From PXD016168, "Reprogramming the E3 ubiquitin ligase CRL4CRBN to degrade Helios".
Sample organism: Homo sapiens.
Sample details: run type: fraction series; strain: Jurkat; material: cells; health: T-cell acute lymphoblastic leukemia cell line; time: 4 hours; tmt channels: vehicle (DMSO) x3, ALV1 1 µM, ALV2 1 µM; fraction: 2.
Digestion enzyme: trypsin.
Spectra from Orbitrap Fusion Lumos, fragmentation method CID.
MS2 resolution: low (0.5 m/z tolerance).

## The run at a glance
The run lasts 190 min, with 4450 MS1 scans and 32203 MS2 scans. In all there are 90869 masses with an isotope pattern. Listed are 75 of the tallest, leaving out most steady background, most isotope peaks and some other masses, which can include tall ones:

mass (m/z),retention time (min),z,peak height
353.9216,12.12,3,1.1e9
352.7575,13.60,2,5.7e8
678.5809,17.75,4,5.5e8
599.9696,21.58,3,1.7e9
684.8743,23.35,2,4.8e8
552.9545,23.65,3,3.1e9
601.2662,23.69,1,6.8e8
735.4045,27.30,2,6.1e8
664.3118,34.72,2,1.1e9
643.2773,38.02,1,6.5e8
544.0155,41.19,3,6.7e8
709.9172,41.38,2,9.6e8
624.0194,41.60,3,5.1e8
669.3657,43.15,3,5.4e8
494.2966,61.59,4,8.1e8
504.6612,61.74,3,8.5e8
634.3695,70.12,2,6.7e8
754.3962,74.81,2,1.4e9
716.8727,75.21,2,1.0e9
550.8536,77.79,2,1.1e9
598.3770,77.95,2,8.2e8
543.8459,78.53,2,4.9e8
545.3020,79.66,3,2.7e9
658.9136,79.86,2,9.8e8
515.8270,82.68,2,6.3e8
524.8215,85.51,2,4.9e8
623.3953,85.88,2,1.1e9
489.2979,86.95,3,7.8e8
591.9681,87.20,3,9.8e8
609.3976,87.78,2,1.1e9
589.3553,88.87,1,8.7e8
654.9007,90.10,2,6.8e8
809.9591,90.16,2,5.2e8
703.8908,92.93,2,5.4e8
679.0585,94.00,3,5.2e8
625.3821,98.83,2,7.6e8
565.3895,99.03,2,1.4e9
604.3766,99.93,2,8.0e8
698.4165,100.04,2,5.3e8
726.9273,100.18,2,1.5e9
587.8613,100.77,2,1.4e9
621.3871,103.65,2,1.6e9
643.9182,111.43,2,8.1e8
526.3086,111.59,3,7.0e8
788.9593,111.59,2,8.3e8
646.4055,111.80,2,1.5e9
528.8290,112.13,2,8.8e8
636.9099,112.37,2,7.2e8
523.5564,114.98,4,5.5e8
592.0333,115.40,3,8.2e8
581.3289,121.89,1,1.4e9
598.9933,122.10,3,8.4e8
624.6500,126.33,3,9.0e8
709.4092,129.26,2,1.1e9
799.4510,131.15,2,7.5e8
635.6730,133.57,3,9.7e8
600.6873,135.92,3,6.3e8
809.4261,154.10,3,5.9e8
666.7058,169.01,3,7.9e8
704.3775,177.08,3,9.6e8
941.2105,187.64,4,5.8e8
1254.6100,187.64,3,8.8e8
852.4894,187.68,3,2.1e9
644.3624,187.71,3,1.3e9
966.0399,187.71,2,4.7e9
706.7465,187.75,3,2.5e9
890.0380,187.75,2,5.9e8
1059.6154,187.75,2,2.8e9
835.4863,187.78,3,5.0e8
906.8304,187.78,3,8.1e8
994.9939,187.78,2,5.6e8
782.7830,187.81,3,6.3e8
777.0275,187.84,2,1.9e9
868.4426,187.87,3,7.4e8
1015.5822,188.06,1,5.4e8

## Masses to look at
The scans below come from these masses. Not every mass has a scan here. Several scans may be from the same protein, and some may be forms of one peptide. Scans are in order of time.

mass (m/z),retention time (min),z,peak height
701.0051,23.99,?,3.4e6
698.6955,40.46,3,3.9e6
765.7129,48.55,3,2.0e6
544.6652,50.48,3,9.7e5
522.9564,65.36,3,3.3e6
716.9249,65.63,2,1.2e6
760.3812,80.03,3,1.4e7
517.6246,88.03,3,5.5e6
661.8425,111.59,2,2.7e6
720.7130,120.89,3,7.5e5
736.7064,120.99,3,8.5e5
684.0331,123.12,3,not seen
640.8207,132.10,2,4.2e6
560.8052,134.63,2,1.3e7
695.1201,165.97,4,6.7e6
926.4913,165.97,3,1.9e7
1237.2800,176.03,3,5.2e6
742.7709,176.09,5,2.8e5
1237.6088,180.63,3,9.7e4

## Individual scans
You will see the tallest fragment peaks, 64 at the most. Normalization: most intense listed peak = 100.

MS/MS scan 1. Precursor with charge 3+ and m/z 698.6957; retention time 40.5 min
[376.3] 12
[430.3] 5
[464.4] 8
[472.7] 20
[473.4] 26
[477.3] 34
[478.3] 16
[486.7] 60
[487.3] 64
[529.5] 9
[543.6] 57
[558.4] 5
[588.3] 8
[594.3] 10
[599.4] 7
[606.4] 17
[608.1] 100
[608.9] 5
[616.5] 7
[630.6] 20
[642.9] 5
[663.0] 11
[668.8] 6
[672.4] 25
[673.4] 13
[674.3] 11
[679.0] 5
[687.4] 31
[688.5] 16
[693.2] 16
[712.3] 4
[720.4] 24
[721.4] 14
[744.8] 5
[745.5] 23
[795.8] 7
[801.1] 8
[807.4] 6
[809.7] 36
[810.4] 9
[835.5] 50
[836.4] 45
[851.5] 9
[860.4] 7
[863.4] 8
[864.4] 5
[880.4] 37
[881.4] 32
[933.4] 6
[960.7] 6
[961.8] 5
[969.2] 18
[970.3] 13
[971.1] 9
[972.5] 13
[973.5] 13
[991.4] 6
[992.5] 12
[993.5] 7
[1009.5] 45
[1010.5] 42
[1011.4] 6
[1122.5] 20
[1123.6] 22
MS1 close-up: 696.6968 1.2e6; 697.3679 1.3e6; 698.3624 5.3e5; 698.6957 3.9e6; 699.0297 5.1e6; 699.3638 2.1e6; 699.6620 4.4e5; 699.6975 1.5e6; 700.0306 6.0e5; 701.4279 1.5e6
Fragment annotation: 608.1 b8++, 486.7 b6++, 543.6 b7++, 835.5 b5, 1009.5 y6, 880.4 y5, 809.7 b11++, 477.3 y2, 672.4 b4, 720.4 y4, 1122.5 y7, 630.6 y8++, 606.4 y3, 721.4 y4 13C, 972.5 b6, 673.4 b4 13C, 376.3 y1, 992.5 y6-NH3, 863.4 y5-NH3, 588.3 y3-H2O, 993.5 y6-NH3 13C, 807.4 a5, 744.8 b10++, 558.4 b3, 430.3 b2, 864.4 y5-NH3 13C, 679.0 b9-H2O++
Match: (tmt)-SIQNYHLEC(cam)NETK(tmt)
Posterior probability: 0.99

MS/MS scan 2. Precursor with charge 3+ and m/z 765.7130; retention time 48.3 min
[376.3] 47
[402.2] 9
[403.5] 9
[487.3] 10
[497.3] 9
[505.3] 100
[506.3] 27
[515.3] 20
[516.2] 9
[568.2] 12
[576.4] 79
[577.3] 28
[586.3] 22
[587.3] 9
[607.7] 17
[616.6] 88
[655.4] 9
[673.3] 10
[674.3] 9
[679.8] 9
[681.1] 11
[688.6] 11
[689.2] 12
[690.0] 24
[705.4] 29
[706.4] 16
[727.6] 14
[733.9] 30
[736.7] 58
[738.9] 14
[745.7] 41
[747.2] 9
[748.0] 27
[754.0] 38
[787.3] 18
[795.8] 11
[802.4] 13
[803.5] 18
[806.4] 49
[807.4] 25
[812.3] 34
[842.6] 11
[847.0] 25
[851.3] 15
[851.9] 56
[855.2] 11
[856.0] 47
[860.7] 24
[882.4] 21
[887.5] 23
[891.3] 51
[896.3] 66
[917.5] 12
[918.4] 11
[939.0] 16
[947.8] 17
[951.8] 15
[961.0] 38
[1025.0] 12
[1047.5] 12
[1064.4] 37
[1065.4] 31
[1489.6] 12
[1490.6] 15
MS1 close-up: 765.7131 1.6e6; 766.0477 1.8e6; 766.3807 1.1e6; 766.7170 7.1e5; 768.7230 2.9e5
Fragment annotation: 505.3 y2, 616.6 y9++, 576.4 y3, 896.3 b17++, 891.3 y14++, 806.4 y5, 376.3 y1, 745.7 b14++, 1064.4 b10, 812.3 y12++, 1065.4 b10 13C, 705.4 y4, 577.3 y3 13C, 506.3 y2 13C, 807.4 y5 13C, 860.7 b16++, 690.0 y10++, 586.3 b6, 515.3 b5, 947.8 y15++, 706.4 y4 13C, 802.4 b8, 568.2 b6-H2O or y8++, 917.5 b9, 1047.5 b10-NH3, 1489.6 b14, 681.1 y10-H2O++, 795.8 b15++, 673.3 b7, 487.3 y2-H2O or a5, 587.3 b6 13C, 679.8 b13-H2O++, 516.2 b5 13C, 497.3 b5-H2O, 402.2 b4, 655.4 b7-H2O
Match: TQTAIASEDM(ox)PNTLTEAEK(tmt)
Posterior probability: 0.99

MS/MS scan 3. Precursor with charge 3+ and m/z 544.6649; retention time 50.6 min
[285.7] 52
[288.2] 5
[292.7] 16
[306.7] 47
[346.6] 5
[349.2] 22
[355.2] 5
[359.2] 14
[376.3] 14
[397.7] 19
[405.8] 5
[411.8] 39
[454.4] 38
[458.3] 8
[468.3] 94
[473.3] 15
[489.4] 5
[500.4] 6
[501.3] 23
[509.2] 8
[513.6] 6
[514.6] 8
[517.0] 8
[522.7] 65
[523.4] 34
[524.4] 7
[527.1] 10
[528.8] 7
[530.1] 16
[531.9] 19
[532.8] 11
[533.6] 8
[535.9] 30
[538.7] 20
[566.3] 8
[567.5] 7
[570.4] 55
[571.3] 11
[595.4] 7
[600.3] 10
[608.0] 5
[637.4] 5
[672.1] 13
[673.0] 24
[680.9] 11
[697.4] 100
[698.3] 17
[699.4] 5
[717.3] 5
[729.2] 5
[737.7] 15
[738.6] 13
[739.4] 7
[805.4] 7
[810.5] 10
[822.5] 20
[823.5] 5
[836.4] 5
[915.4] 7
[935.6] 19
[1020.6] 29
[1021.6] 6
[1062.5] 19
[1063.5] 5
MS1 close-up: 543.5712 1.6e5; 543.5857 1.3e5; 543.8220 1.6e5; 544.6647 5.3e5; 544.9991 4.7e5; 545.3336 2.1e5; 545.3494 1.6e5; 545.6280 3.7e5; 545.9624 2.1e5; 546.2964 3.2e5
Fragment annotation: 697.4 y6, 468.3 b6++, 306.7 b3++, 411.8 b5++, 1020.6 y9, 501.3 y4, 349.2 y6++, 538.7 prec-H2O+++, 822.5 b5, 935.6 b6, 698.3 y6 13C, 672.1 b10-H2O++, 680.9 b10++, 810.5 y7, 600.3 y5, 566.3 b8++ or y10-H2O++, 517.0 b7++, 595.4 b3-NH3, 805.4 b5-NH3, 1021.6 y9 13C, 405.8 y7++, 355.2 b4++, 823.5 b5 13C, 608.0 b9-H2O++
Match: (tmt)-RPEPIIPVTQPR
Posterior probability: 0.99

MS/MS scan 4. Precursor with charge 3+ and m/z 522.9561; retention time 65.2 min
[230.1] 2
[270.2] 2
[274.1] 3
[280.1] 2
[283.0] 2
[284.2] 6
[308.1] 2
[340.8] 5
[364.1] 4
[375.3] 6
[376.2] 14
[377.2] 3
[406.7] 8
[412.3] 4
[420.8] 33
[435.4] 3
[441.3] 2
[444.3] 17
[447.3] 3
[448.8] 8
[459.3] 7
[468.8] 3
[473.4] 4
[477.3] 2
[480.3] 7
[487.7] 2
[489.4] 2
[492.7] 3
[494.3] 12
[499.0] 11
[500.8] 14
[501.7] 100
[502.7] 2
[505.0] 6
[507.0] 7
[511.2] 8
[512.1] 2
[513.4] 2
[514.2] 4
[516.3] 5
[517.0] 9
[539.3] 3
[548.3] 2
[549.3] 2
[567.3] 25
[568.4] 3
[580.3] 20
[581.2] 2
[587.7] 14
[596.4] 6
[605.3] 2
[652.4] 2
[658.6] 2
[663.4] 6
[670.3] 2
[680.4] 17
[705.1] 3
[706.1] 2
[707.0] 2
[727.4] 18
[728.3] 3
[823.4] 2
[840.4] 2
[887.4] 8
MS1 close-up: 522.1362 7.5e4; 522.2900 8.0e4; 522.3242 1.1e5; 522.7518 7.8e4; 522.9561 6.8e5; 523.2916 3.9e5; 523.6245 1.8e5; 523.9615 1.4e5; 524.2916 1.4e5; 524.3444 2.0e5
Fragment annotation: 420.8 b5++, 567.3 b3, 580.3 y3, 727.4 y4, 444.3 y5++, 680.4 b4, 500.8 y6++, 376.2 y1, 494.3 b6++, 517.0 prec-H2O+++, 887.4 y5, 596.4 b8++, 284.2 b3++, 340.8 b4++, 539.3 a3, 568.4 b3 13C, 728.3 y4 13C, 377.2 y1 13C, 840.4 b5, 581.2 y3 13C
Match: (tmt)-ISHIC(cam)FGM(ox)K(tmt)
Posterior probability: 0.99

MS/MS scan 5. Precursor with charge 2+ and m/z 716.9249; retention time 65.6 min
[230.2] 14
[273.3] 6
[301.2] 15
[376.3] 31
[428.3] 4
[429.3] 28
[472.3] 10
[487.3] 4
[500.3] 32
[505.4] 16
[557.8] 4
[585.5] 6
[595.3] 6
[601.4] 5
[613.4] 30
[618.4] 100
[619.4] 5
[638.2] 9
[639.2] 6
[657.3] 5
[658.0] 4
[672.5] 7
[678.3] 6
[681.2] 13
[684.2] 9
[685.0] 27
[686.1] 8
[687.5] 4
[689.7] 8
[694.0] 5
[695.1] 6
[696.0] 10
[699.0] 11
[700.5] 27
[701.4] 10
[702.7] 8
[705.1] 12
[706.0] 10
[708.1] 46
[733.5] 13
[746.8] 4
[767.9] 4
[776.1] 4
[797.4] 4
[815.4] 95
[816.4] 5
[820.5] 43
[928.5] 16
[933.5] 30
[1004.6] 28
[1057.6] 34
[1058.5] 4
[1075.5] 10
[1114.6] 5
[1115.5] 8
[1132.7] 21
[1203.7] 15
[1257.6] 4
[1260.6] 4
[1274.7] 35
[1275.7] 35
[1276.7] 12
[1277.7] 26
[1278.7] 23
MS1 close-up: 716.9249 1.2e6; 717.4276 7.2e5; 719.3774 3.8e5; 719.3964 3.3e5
Fragment annotation: 618.4 y3, 815.4 b6, 708.1 prec-H2O++, 820.5 y5, 1057.6 b8, 500.3 b3, 376.3 y1, 933.5 y6, 613.4 b4, 429.3 b2, 1004.6 y7, 700.5 b5, 1132.7 y8, 505.4 y2, 928.5 b7, 301.2 b1, 733.5 y4, 472.3 a3, 701.4 b5 13C, 1115.5 y8-NH3, 672.5 a5, 273.3 a1, 585.5 a4, 595.3 b4-H2O, 619.4 y3 13C, 601.4 y3-NH3, 1114.6 y8-H2O, 816.4 b6 13C, 487.3 y2-H2O, 1058.5 b8 13C, 797.4 b6-H2O, 557.8 y8-H2O++
Match: (tmt)-AQALSDIEK(tmt)
Posterior probability: 0.99

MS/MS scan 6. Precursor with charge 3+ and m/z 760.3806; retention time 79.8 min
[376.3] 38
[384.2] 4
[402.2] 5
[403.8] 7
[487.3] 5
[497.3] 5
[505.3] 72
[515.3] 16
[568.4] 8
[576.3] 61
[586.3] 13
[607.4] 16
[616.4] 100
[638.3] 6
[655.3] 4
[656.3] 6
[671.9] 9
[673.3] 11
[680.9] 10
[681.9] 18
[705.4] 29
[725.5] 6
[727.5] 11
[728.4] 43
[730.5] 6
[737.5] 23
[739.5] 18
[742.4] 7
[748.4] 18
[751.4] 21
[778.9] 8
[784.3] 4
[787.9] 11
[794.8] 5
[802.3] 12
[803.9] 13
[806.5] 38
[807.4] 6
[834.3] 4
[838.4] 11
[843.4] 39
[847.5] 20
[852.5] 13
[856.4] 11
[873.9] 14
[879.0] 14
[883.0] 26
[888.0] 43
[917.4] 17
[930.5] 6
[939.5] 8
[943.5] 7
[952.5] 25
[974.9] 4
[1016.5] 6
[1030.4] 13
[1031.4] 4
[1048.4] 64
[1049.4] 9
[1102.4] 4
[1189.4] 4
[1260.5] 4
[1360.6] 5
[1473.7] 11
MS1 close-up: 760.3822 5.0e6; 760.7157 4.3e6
Against scan 2, this peptide measures about 16.00 Da lighter. Recurring here: that scan's b8, b9, y1, y2, y3, y4, y5 and y9++. Moved by the same mass, divided by the ion's charge: scan 2's b10 to 1048.4, b14 to 1473.7, b14++ to 737.5, b15++ to 787.9, b16++ to 852.5.
Fragment annotation: 616.4 y9++, 505.3 y2, 1048.4 b10, 576.3 y3, 728.4 b14-H2O++, 888.0 b17++, 843.4 b16-H2O++, 806.5 y5, 376.3 y1, 705.4 y4, 883.0 y14++, 952.5 b18++, 737.5 b14++, 847.5 y13++, 739.5 y11++, 681.9 y10++, 917.4 b9, 607.4 y9-H2O++, 515.3 b5, 873.9 y14-H2O++, 879.0 b17-H2O++, 1030.4 b10-H2O, 803.9 y12++, 852.5 b16++, 586.3 b6, 802.3 b8, 787.9 b15++, 1473.7 b14, 838.4 y13-H2O++, 680.9 b13++, 671.9 b13-H2O++, 1049.4 b10 13C, 939.5 y15++, 778.9 b15-H2O++, 568.4 b6-H2O, 403.8 y5++, 943.5 b18-H2O++, 656.3 b7-NH3, 930.5 y15-H2O++, 730.5 y11-H2O++, 807.4 y5 13C, 402.2 b4, 1360.6 b13, 497.3 b5-H2O, 974.9 y16++, 655.3 b7-H2O, 1031.4 b10-H2O 13C, 384.2 b4-H2O, 784.3 b8-H2O
Match: TQTAIASEDMPNTLTEAEK(tmt)
Posterior probability: 0.99

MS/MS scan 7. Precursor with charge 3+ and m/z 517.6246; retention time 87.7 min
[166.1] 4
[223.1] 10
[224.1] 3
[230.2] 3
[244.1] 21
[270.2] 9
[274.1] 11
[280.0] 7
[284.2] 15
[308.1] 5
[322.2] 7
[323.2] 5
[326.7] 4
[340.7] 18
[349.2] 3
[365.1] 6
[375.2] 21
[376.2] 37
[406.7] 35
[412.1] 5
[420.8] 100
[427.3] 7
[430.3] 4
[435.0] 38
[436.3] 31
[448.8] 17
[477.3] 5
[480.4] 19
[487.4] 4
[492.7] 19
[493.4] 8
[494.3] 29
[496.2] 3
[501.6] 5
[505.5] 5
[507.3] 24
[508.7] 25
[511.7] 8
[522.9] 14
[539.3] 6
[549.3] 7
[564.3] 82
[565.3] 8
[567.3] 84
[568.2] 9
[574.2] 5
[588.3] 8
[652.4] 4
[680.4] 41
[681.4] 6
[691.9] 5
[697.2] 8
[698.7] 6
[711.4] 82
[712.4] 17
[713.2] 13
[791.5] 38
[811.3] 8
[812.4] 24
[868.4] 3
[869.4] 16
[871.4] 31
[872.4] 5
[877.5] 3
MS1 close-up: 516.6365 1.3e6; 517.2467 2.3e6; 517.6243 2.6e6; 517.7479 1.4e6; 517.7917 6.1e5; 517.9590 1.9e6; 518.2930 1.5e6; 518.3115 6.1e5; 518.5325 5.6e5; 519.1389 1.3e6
Against scan 4, this peptide measures about 15.99 Da lighter. Recurring here: that scan's b3, b3++, b4, b4++, b5++, b6++ and y1. Moved by the same mass, divided by the ion's charge: scan 4's b8++ to 588.3, y3 to 564.3, y4 to 711.4, y5 to 871.4, y6++ to 492.7.
Fragment annotation: 420.8 b5++, 567.3 b3, 564.3 y3, 711.4 y4, 680.4 b4, 376.2 y1, 871.4 y5, 494.3 b6++, 507.3 y2, 492.7 y6++, 340.7 b4++, 712.4 y4 13C, 284.2 b3++, 522.9 b7++, 568.2 b3 13C, 588.3 b8++, 565.3 y3 13C, 549.3 b3-H2O, 539.3 a3, 681.4 b4 13C, 872.4 y5 13C, 430.3 b2
Match: (tmt)-ISHIC(cam)FGMK(tmt)
Posterior probability: 0.99

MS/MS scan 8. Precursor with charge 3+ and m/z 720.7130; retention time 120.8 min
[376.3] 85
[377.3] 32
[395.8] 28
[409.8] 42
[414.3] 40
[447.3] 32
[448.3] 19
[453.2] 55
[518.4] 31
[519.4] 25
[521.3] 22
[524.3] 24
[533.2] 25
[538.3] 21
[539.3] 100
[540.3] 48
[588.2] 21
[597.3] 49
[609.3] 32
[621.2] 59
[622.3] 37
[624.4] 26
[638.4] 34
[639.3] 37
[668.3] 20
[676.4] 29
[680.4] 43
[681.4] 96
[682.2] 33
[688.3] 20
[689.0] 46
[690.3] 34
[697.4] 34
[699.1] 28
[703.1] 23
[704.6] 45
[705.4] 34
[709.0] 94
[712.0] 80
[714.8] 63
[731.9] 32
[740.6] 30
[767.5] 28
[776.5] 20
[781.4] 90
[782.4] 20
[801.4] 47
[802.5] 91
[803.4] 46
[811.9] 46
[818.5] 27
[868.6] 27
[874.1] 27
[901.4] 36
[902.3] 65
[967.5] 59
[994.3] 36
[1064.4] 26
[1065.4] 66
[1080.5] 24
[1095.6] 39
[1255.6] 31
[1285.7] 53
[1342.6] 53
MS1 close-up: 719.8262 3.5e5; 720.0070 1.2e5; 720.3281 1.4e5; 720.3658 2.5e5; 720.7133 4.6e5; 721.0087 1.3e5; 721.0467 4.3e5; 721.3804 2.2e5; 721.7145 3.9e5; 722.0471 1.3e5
Fragment annotation: 681.4 b5 or b10-H2O++, 781.4 y7, 714.8 prec-H2O+++, 967.5 y8, 453.2 b7++, 1342.6 y11, 597.3 b9++, 811.9 b13++, 680.4 y6, 409.8 b6++, 414.3 b2, 1095.6 y9, 690.3 b10++, 609.3 y5, 1255.6 y10, 740.6 y12++, 767.5 b12-H2O++, 874.1 y15++, 868.6 b14++, 818.5 b6, 624.4 b4, 533.2 b8++, 524.3 b8-H2O++, 521.3 y4-NH3, 588.2 b9-H2O++, 538.3 y4, 776.5 b12++, 782.4 y7 13C
Match: (tmt)-AIPLGHSC(cam)QWTAALYSR
Posterior probability: 0.99

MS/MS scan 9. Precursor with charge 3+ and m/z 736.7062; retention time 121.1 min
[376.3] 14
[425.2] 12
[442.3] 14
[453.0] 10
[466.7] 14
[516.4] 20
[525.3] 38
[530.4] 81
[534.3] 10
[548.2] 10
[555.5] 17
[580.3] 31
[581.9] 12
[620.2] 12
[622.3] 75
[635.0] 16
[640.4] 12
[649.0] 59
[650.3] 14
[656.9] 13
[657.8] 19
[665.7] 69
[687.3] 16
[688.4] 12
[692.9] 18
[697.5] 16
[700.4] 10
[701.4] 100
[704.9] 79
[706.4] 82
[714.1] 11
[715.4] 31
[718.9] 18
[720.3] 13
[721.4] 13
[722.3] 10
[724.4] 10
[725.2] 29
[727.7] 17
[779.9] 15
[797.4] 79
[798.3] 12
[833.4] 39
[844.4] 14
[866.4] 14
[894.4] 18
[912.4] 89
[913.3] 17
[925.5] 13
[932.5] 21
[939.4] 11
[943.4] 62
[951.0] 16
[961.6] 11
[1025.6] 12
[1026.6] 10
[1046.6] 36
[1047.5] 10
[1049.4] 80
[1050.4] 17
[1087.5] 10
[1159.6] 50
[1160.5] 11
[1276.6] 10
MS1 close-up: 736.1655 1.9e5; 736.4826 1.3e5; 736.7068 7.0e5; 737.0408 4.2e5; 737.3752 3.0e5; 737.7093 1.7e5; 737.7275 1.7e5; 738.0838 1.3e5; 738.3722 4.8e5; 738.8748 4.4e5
Fragment annotation: 701.4 b5-H2O, 912.4 y7, 706.4 b11++, 1049.4 y8, 797.4 y6, 622.3 b4, 649.0 b10++, 1159.6 b9, 833.4 b6, 525.3 y8++, 1046.6 b8, 580.3 b9++, 932.5 b7, 516.4 y8-H2O++, 894.4 y7-H2O, 913.3 y7 13C, 1050.4 y8 13C, 697.5 b11-H2O++, 779.9 b12++, 650.3 y5, 798.3 y6 13C, 581.9 y9++, 1160.5 b9 13C, 939.4 y16++, 1276.6 y10, 1047.5 b8 13C
Match: (tmt)-TAGYPNVNIHN(deam)FTTSWR
Posterior probability: 0.99

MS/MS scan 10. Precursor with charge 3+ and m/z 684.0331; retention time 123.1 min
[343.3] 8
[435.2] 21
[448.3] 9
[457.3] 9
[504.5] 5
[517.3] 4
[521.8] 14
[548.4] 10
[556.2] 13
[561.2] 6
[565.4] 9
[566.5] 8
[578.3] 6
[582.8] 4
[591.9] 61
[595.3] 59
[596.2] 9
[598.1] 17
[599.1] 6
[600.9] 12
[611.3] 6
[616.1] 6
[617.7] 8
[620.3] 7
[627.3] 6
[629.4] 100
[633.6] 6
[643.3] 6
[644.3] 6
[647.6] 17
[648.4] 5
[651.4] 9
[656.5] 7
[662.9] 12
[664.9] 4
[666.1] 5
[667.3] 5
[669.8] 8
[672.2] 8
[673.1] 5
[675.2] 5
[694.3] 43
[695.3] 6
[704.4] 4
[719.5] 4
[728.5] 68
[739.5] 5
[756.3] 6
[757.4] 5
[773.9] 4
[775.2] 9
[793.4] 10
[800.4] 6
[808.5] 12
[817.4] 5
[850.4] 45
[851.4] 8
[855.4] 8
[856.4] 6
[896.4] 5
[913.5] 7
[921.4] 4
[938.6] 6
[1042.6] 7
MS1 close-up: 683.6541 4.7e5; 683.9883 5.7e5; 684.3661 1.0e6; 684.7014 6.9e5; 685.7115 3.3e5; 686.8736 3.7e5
Fragment annotation: 629.4 b11++, 728.5 b13++, 591.9 b10-H2O++, 595.3 y4, 850.4 y7, 694.3 y5, 435.2 y3, 521.8 b8++, 556.2 b9-H2O++, 808.5 b14++, 600.9 b10++, 793.4 y6, 596.2 y4 13C, 565.4 b9++, 457.3 b7++, 343.3 b1, 851.4 y7 13C, 1042.6 b8, 913.5 b7, 800.4 b6, 695.3 y5 13C, 921.4 y8
Match: (tmt)-LPTGTTLESAGVVC(cam)PYR
Posterior probability: 0.99

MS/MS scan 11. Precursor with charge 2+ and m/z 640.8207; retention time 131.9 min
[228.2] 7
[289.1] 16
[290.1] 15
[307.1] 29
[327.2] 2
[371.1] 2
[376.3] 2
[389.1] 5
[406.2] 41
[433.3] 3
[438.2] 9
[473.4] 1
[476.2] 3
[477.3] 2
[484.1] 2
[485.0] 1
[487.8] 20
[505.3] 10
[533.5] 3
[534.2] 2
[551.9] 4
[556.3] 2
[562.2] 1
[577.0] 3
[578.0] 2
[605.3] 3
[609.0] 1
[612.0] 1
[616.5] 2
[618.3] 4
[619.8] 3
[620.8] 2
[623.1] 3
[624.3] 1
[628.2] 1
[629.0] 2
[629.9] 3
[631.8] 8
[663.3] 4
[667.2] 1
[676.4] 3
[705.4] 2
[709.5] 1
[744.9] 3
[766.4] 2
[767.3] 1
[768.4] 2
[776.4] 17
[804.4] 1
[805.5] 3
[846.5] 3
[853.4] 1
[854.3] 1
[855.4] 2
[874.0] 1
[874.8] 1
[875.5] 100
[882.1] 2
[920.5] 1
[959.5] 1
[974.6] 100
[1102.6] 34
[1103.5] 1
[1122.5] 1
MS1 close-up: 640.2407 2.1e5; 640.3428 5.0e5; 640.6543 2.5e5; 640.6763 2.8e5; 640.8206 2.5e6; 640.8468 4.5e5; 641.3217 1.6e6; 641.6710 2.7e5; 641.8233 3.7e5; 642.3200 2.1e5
Fragment annotation: 875.5 b5, 974.6 b6, 406.2 y3, 1102.6 b7, 307.1 y2, 776.4 b4, 289.1 y2-H2O, 505.3 y4, 631.8 prec-H2O++, 389.1 y3-NH3, 618.3 y5, 663.3 b3, 1103.5 b7 13C
Match: (tmt)-C(cam)SWLVVQC(cam)
Posterior probability: 0.99

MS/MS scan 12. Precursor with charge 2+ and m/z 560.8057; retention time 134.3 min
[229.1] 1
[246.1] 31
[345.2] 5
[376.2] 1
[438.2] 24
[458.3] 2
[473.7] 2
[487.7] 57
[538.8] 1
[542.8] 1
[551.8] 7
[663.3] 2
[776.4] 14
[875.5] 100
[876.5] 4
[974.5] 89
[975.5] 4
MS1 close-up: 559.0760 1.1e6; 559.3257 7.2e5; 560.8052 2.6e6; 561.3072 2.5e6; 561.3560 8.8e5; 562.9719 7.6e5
Compared with scan 11, the neutral mass is about 160.03 Da lighter. Shared peaks include scan 11's b3, b4, b5 and b6. Moved by the same mass: scan 11's y3 to 246.1 (y2 here), y4 to 345.2 (y3 here), y5 to 458.3 (y4 here).
Fragment annotation: 875.5 b5, 974.5 b6, 246.1 y2, 776.4 b4, 551.8 prec-H2O++, 345.2 y3, 975.5 b6 13C, 876.5 b5 13C, 663.3 b3, 458.3 y4, 229.1 y2-NH3
Match: (tmt)-C(cam)SWLVVQ
Posterior probability: 0.99

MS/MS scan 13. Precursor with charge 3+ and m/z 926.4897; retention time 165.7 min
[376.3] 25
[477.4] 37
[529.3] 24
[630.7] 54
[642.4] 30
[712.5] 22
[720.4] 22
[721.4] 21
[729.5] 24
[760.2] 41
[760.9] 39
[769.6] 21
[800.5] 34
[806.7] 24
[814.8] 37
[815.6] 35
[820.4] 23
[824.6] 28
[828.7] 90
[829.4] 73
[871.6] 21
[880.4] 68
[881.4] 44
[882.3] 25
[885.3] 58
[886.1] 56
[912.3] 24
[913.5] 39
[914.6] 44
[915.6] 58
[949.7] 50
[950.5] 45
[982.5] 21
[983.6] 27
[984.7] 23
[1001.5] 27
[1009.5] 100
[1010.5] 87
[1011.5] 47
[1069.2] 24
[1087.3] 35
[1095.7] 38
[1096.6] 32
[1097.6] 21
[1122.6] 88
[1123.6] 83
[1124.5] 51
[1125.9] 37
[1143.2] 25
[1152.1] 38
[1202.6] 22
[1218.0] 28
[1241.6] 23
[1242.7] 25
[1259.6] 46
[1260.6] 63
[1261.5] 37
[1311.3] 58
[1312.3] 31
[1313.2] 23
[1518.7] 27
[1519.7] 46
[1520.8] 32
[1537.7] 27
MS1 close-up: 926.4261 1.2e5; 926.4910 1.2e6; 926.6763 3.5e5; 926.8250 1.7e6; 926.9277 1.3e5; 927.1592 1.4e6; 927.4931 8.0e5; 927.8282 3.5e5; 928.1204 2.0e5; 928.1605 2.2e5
Against scan 1, the neutral mass is about 683.38 Da heavier. The peaks in common include scan 1's y1, y2, y4, y5, y6 and y7. Moved by the same mass, divided by the ion's charge: that scan's b6++ to 828.7 (b13++ here), b7++ to 885.3 (b14++ here), b8++ to 949.7 (b15++ here).
Fragment annotation: 1009.5 y6, 828.7 b13++, 1122.6 y7, 880.4 y5, 885.3 b14++, 949.7 b15++, 1259.6 y8, 881.4 y5 13C, 760.2 b12++, 913.5 b7, 1095.7 b9-H2O, 477.4 y2, 800.5 b6, 1096.6 b9-H2O 13C, 642.4 b4, 1518.7 y10-H2O or b12, 376.3 y1, 729.5 b5, 529.3 b3, 1241.6 y8-H2O or b10, 720.4 y4, 982.5 b8-H2O
Match: (tmt)-DALLSALSIQNYHLEC(cam)NETK(tmt)
Posterior probability: 0.99

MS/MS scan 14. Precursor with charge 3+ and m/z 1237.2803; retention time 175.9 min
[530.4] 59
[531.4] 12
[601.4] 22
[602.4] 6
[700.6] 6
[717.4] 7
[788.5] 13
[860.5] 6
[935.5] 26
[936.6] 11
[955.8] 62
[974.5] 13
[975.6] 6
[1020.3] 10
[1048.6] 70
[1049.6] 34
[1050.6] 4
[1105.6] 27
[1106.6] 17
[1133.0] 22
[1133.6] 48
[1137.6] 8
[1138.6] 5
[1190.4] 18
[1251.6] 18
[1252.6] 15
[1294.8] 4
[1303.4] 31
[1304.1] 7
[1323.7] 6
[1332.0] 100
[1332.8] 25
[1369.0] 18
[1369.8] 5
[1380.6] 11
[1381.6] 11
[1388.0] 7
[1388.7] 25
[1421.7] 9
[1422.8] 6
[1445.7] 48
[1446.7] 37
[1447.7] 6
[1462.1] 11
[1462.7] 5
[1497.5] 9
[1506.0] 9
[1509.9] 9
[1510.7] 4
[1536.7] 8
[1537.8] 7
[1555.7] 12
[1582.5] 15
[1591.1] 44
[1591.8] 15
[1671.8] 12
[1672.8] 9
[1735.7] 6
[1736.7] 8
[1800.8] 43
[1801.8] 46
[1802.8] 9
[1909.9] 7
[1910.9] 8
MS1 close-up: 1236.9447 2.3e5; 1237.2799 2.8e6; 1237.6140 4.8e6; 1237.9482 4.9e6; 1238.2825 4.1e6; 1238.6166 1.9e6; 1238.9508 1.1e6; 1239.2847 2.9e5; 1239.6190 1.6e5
Fragment annotation: 1332.0 y22++, 1048.6 b8, 955.8 y15++, 530.4 y3, 1445.7 b12, 1801.8 b15 13C, 1591.1 b27++, 1800.8 b15, 1446.7 b12 13C, 1049.6 b8 13C, 1303.4 y21++, 1105.6 b9, 935.5 b7, 1133.0 y18++, 601.4 y4, 1369.0 b23++, 1251.6 y9, 1190.4 y19++, 1106.6 b9 13C, 1252.6 y9 13C, 788.5 b6, 974.5 y7, 1555.7 b26++, 1671.8 b14, 531.4 y3 13C, 936.6 b7 13C, 1462.1 y24++, 1020.3 y16++, 1672.8 b14 13C, 1497.5 y25++, 1506.0 b25++, 1421.7 y11, 1910.9 y15 13C, 1137.6 y8, 1536.7 y12, 1909.9 y15, 717.4 b5, 1537.8 y12 13C, 860.5 y6, 975.6 y7 13C, 1422.8 y11 13C, 700.6 y5, 602.4 y4 13C, 1138.6 y8 13C
Match: (tmt)-NSSAQAFLGPENPEEPYLDGINYNC(cam)VAPGK(tmt)
Posterior probability: 0.99

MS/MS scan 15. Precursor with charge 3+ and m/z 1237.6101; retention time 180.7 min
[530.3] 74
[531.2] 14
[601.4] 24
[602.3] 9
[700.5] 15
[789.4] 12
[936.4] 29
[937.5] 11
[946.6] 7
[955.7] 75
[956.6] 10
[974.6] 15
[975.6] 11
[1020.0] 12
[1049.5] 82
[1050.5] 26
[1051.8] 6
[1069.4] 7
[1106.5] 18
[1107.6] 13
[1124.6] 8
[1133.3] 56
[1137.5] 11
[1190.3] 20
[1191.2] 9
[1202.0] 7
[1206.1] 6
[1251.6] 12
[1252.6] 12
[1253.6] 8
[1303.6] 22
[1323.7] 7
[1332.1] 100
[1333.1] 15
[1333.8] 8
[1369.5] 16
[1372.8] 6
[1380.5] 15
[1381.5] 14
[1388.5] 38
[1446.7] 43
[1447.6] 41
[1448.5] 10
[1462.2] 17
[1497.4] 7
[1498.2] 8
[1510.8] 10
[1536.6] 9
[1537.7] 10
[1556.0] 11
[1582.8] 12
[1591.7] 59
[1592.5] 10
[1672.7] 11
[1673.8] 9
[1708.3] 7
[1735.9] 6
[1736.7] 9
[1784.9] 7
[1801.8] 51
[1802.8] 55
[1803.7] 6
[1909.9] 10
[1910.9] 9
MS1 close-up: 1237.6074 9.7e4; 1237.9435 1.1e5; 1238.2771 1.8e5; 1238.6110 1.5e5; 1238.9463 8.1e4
Relative to scan 14, the neutral mass is about 0.99 Da heavier. The peaks in common include that scan's y9, y12, y15, y15++, y16++, y18++, y19++ and y22++.
Fragment annotation: 1332.1 y22++, 1049.5 b8, 955.7 y15++, 530.3 y3, 1591.7 b27++, 1133.3 y18++, 1802.8 b15 13C, 1801.8 b15, 1446.7 b12, 1447.6 b12 13C, 1388.5 y23++, 936.4 b7, 1050.5 b8 13C, 601.4 y4, 1190.3 y19++, 1106.5 b9, 1369.5 b23++, 974.6 y7, 700.5 y5, 531.2 y3 13C, 1107.6 b9 13C, 1020.0 y16++, 1251.6 y9, 1252.6 y9 13C, 789.4 b6, 975.6 y7 13C, 937.5 b7 13C, 1556.0 b26++, 1672.7 b14, 1137.5 y8, 1909.9 y15, 1537.7 y12 13C, 602.3 y4 13C, 1536.6 y12, 1910.9 y15 13C, 1673.8 b14 13C, 946.6 y15-H2O++, 1784.9 b15-NH3
Match: (tmt)-N(deam)SSAQAFLGPENPEEPYLDGINYNC(cam)VAPGK(tmt)
Posterior probability: 0.70
Also possible: (tmt)-NSSAQ(deam)AFLGPENPEEPYLDGINYNC(cam)VAPGK(tmt) (confidence 0.20)
Too few site-determining ions to place the modification firmly.

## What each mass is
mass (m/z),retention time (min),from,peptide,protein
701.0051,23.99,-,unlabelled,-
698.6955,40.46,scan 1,(tmt)-SIQNYHLEC(cam)NETK(tmt),SPTBN1
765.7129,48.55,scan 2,TQTAIASEDM(ox)PNTLTEAEK(tmt),SPTBN1
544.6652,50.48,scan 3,(tmt)-RPEPIIPVTQPR,SYMPK
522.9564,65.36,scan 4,(tmt)-ISHIC(cam)FGM(ox)K(tmt),POLR3A
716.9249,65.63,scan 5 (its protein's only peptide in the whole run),(tmt)-AQALSDIEK(tmt),NEK2 (rests on one peptide)
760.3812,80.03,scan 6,TQTAIASEDMPNTLTEAEK(tmt),SPTBN1
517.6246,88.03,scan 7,(tmt)-ISHIC(cam)FGMK(tmt),POLR3A
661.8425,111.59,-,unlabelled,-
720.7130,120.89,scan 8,(tmt)-AIPLGHSC(cam)QWTAALYSR,UBASH3A
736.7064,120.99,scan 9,(tmt)-TAGYPNVNIHN(deam)FTTSWR,SPTBN1
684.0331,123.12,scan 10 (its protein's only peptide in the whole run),(tmt)-LPTGTTLESAGVVC(cam)PYR,POLG (rests on one peptide)
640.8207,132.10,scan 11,(tmt)-C(cam)SWLVVQC(cam),FDPS
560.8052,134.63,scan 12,(tmt)-C(cam)SWLVVQ,FDPS
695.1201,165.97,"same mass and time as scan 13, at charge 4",(tmt)-DALLSALSIQNYHLEC(cam)NETK(tmt),SPTBN1
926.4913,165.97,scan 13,(tmt)-DALLSALSIQNYHLEC(cam)NETK(tmt),SPTBN1
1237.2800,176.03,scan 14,(tmt)-NSSAQAFLGPENPEEPYLDGINYNC(cam)VAPGK(tmt),SMC1A
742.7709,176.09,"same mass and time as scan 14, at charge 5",(tmt)-NSSAQAFLGPENPEEPYLDGINYNC(cam)VAPGK(tmt),SMC1A
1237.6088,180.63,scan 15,(tmt)-N(deam)SSAQAFLGPENPEEPYLDGINYNC(cam)VAPGK(tmt) (site uncertain),SMC1A

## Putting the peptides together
- Scans 1, 2, 6, 9 and 13: 4 peptides of Spectrin beta chain, non-erythrocytic 1 (SPTBN1, Q01082). These scans cover residues 187-203, 949-968 and 1081-1099 of its 2364 residues.
- Scans 11 and 12: 2 peptides of Farnesyl pyrophosphate synthase (FDPS, P14324). These scans cover residues 333-340 of its 419 residues.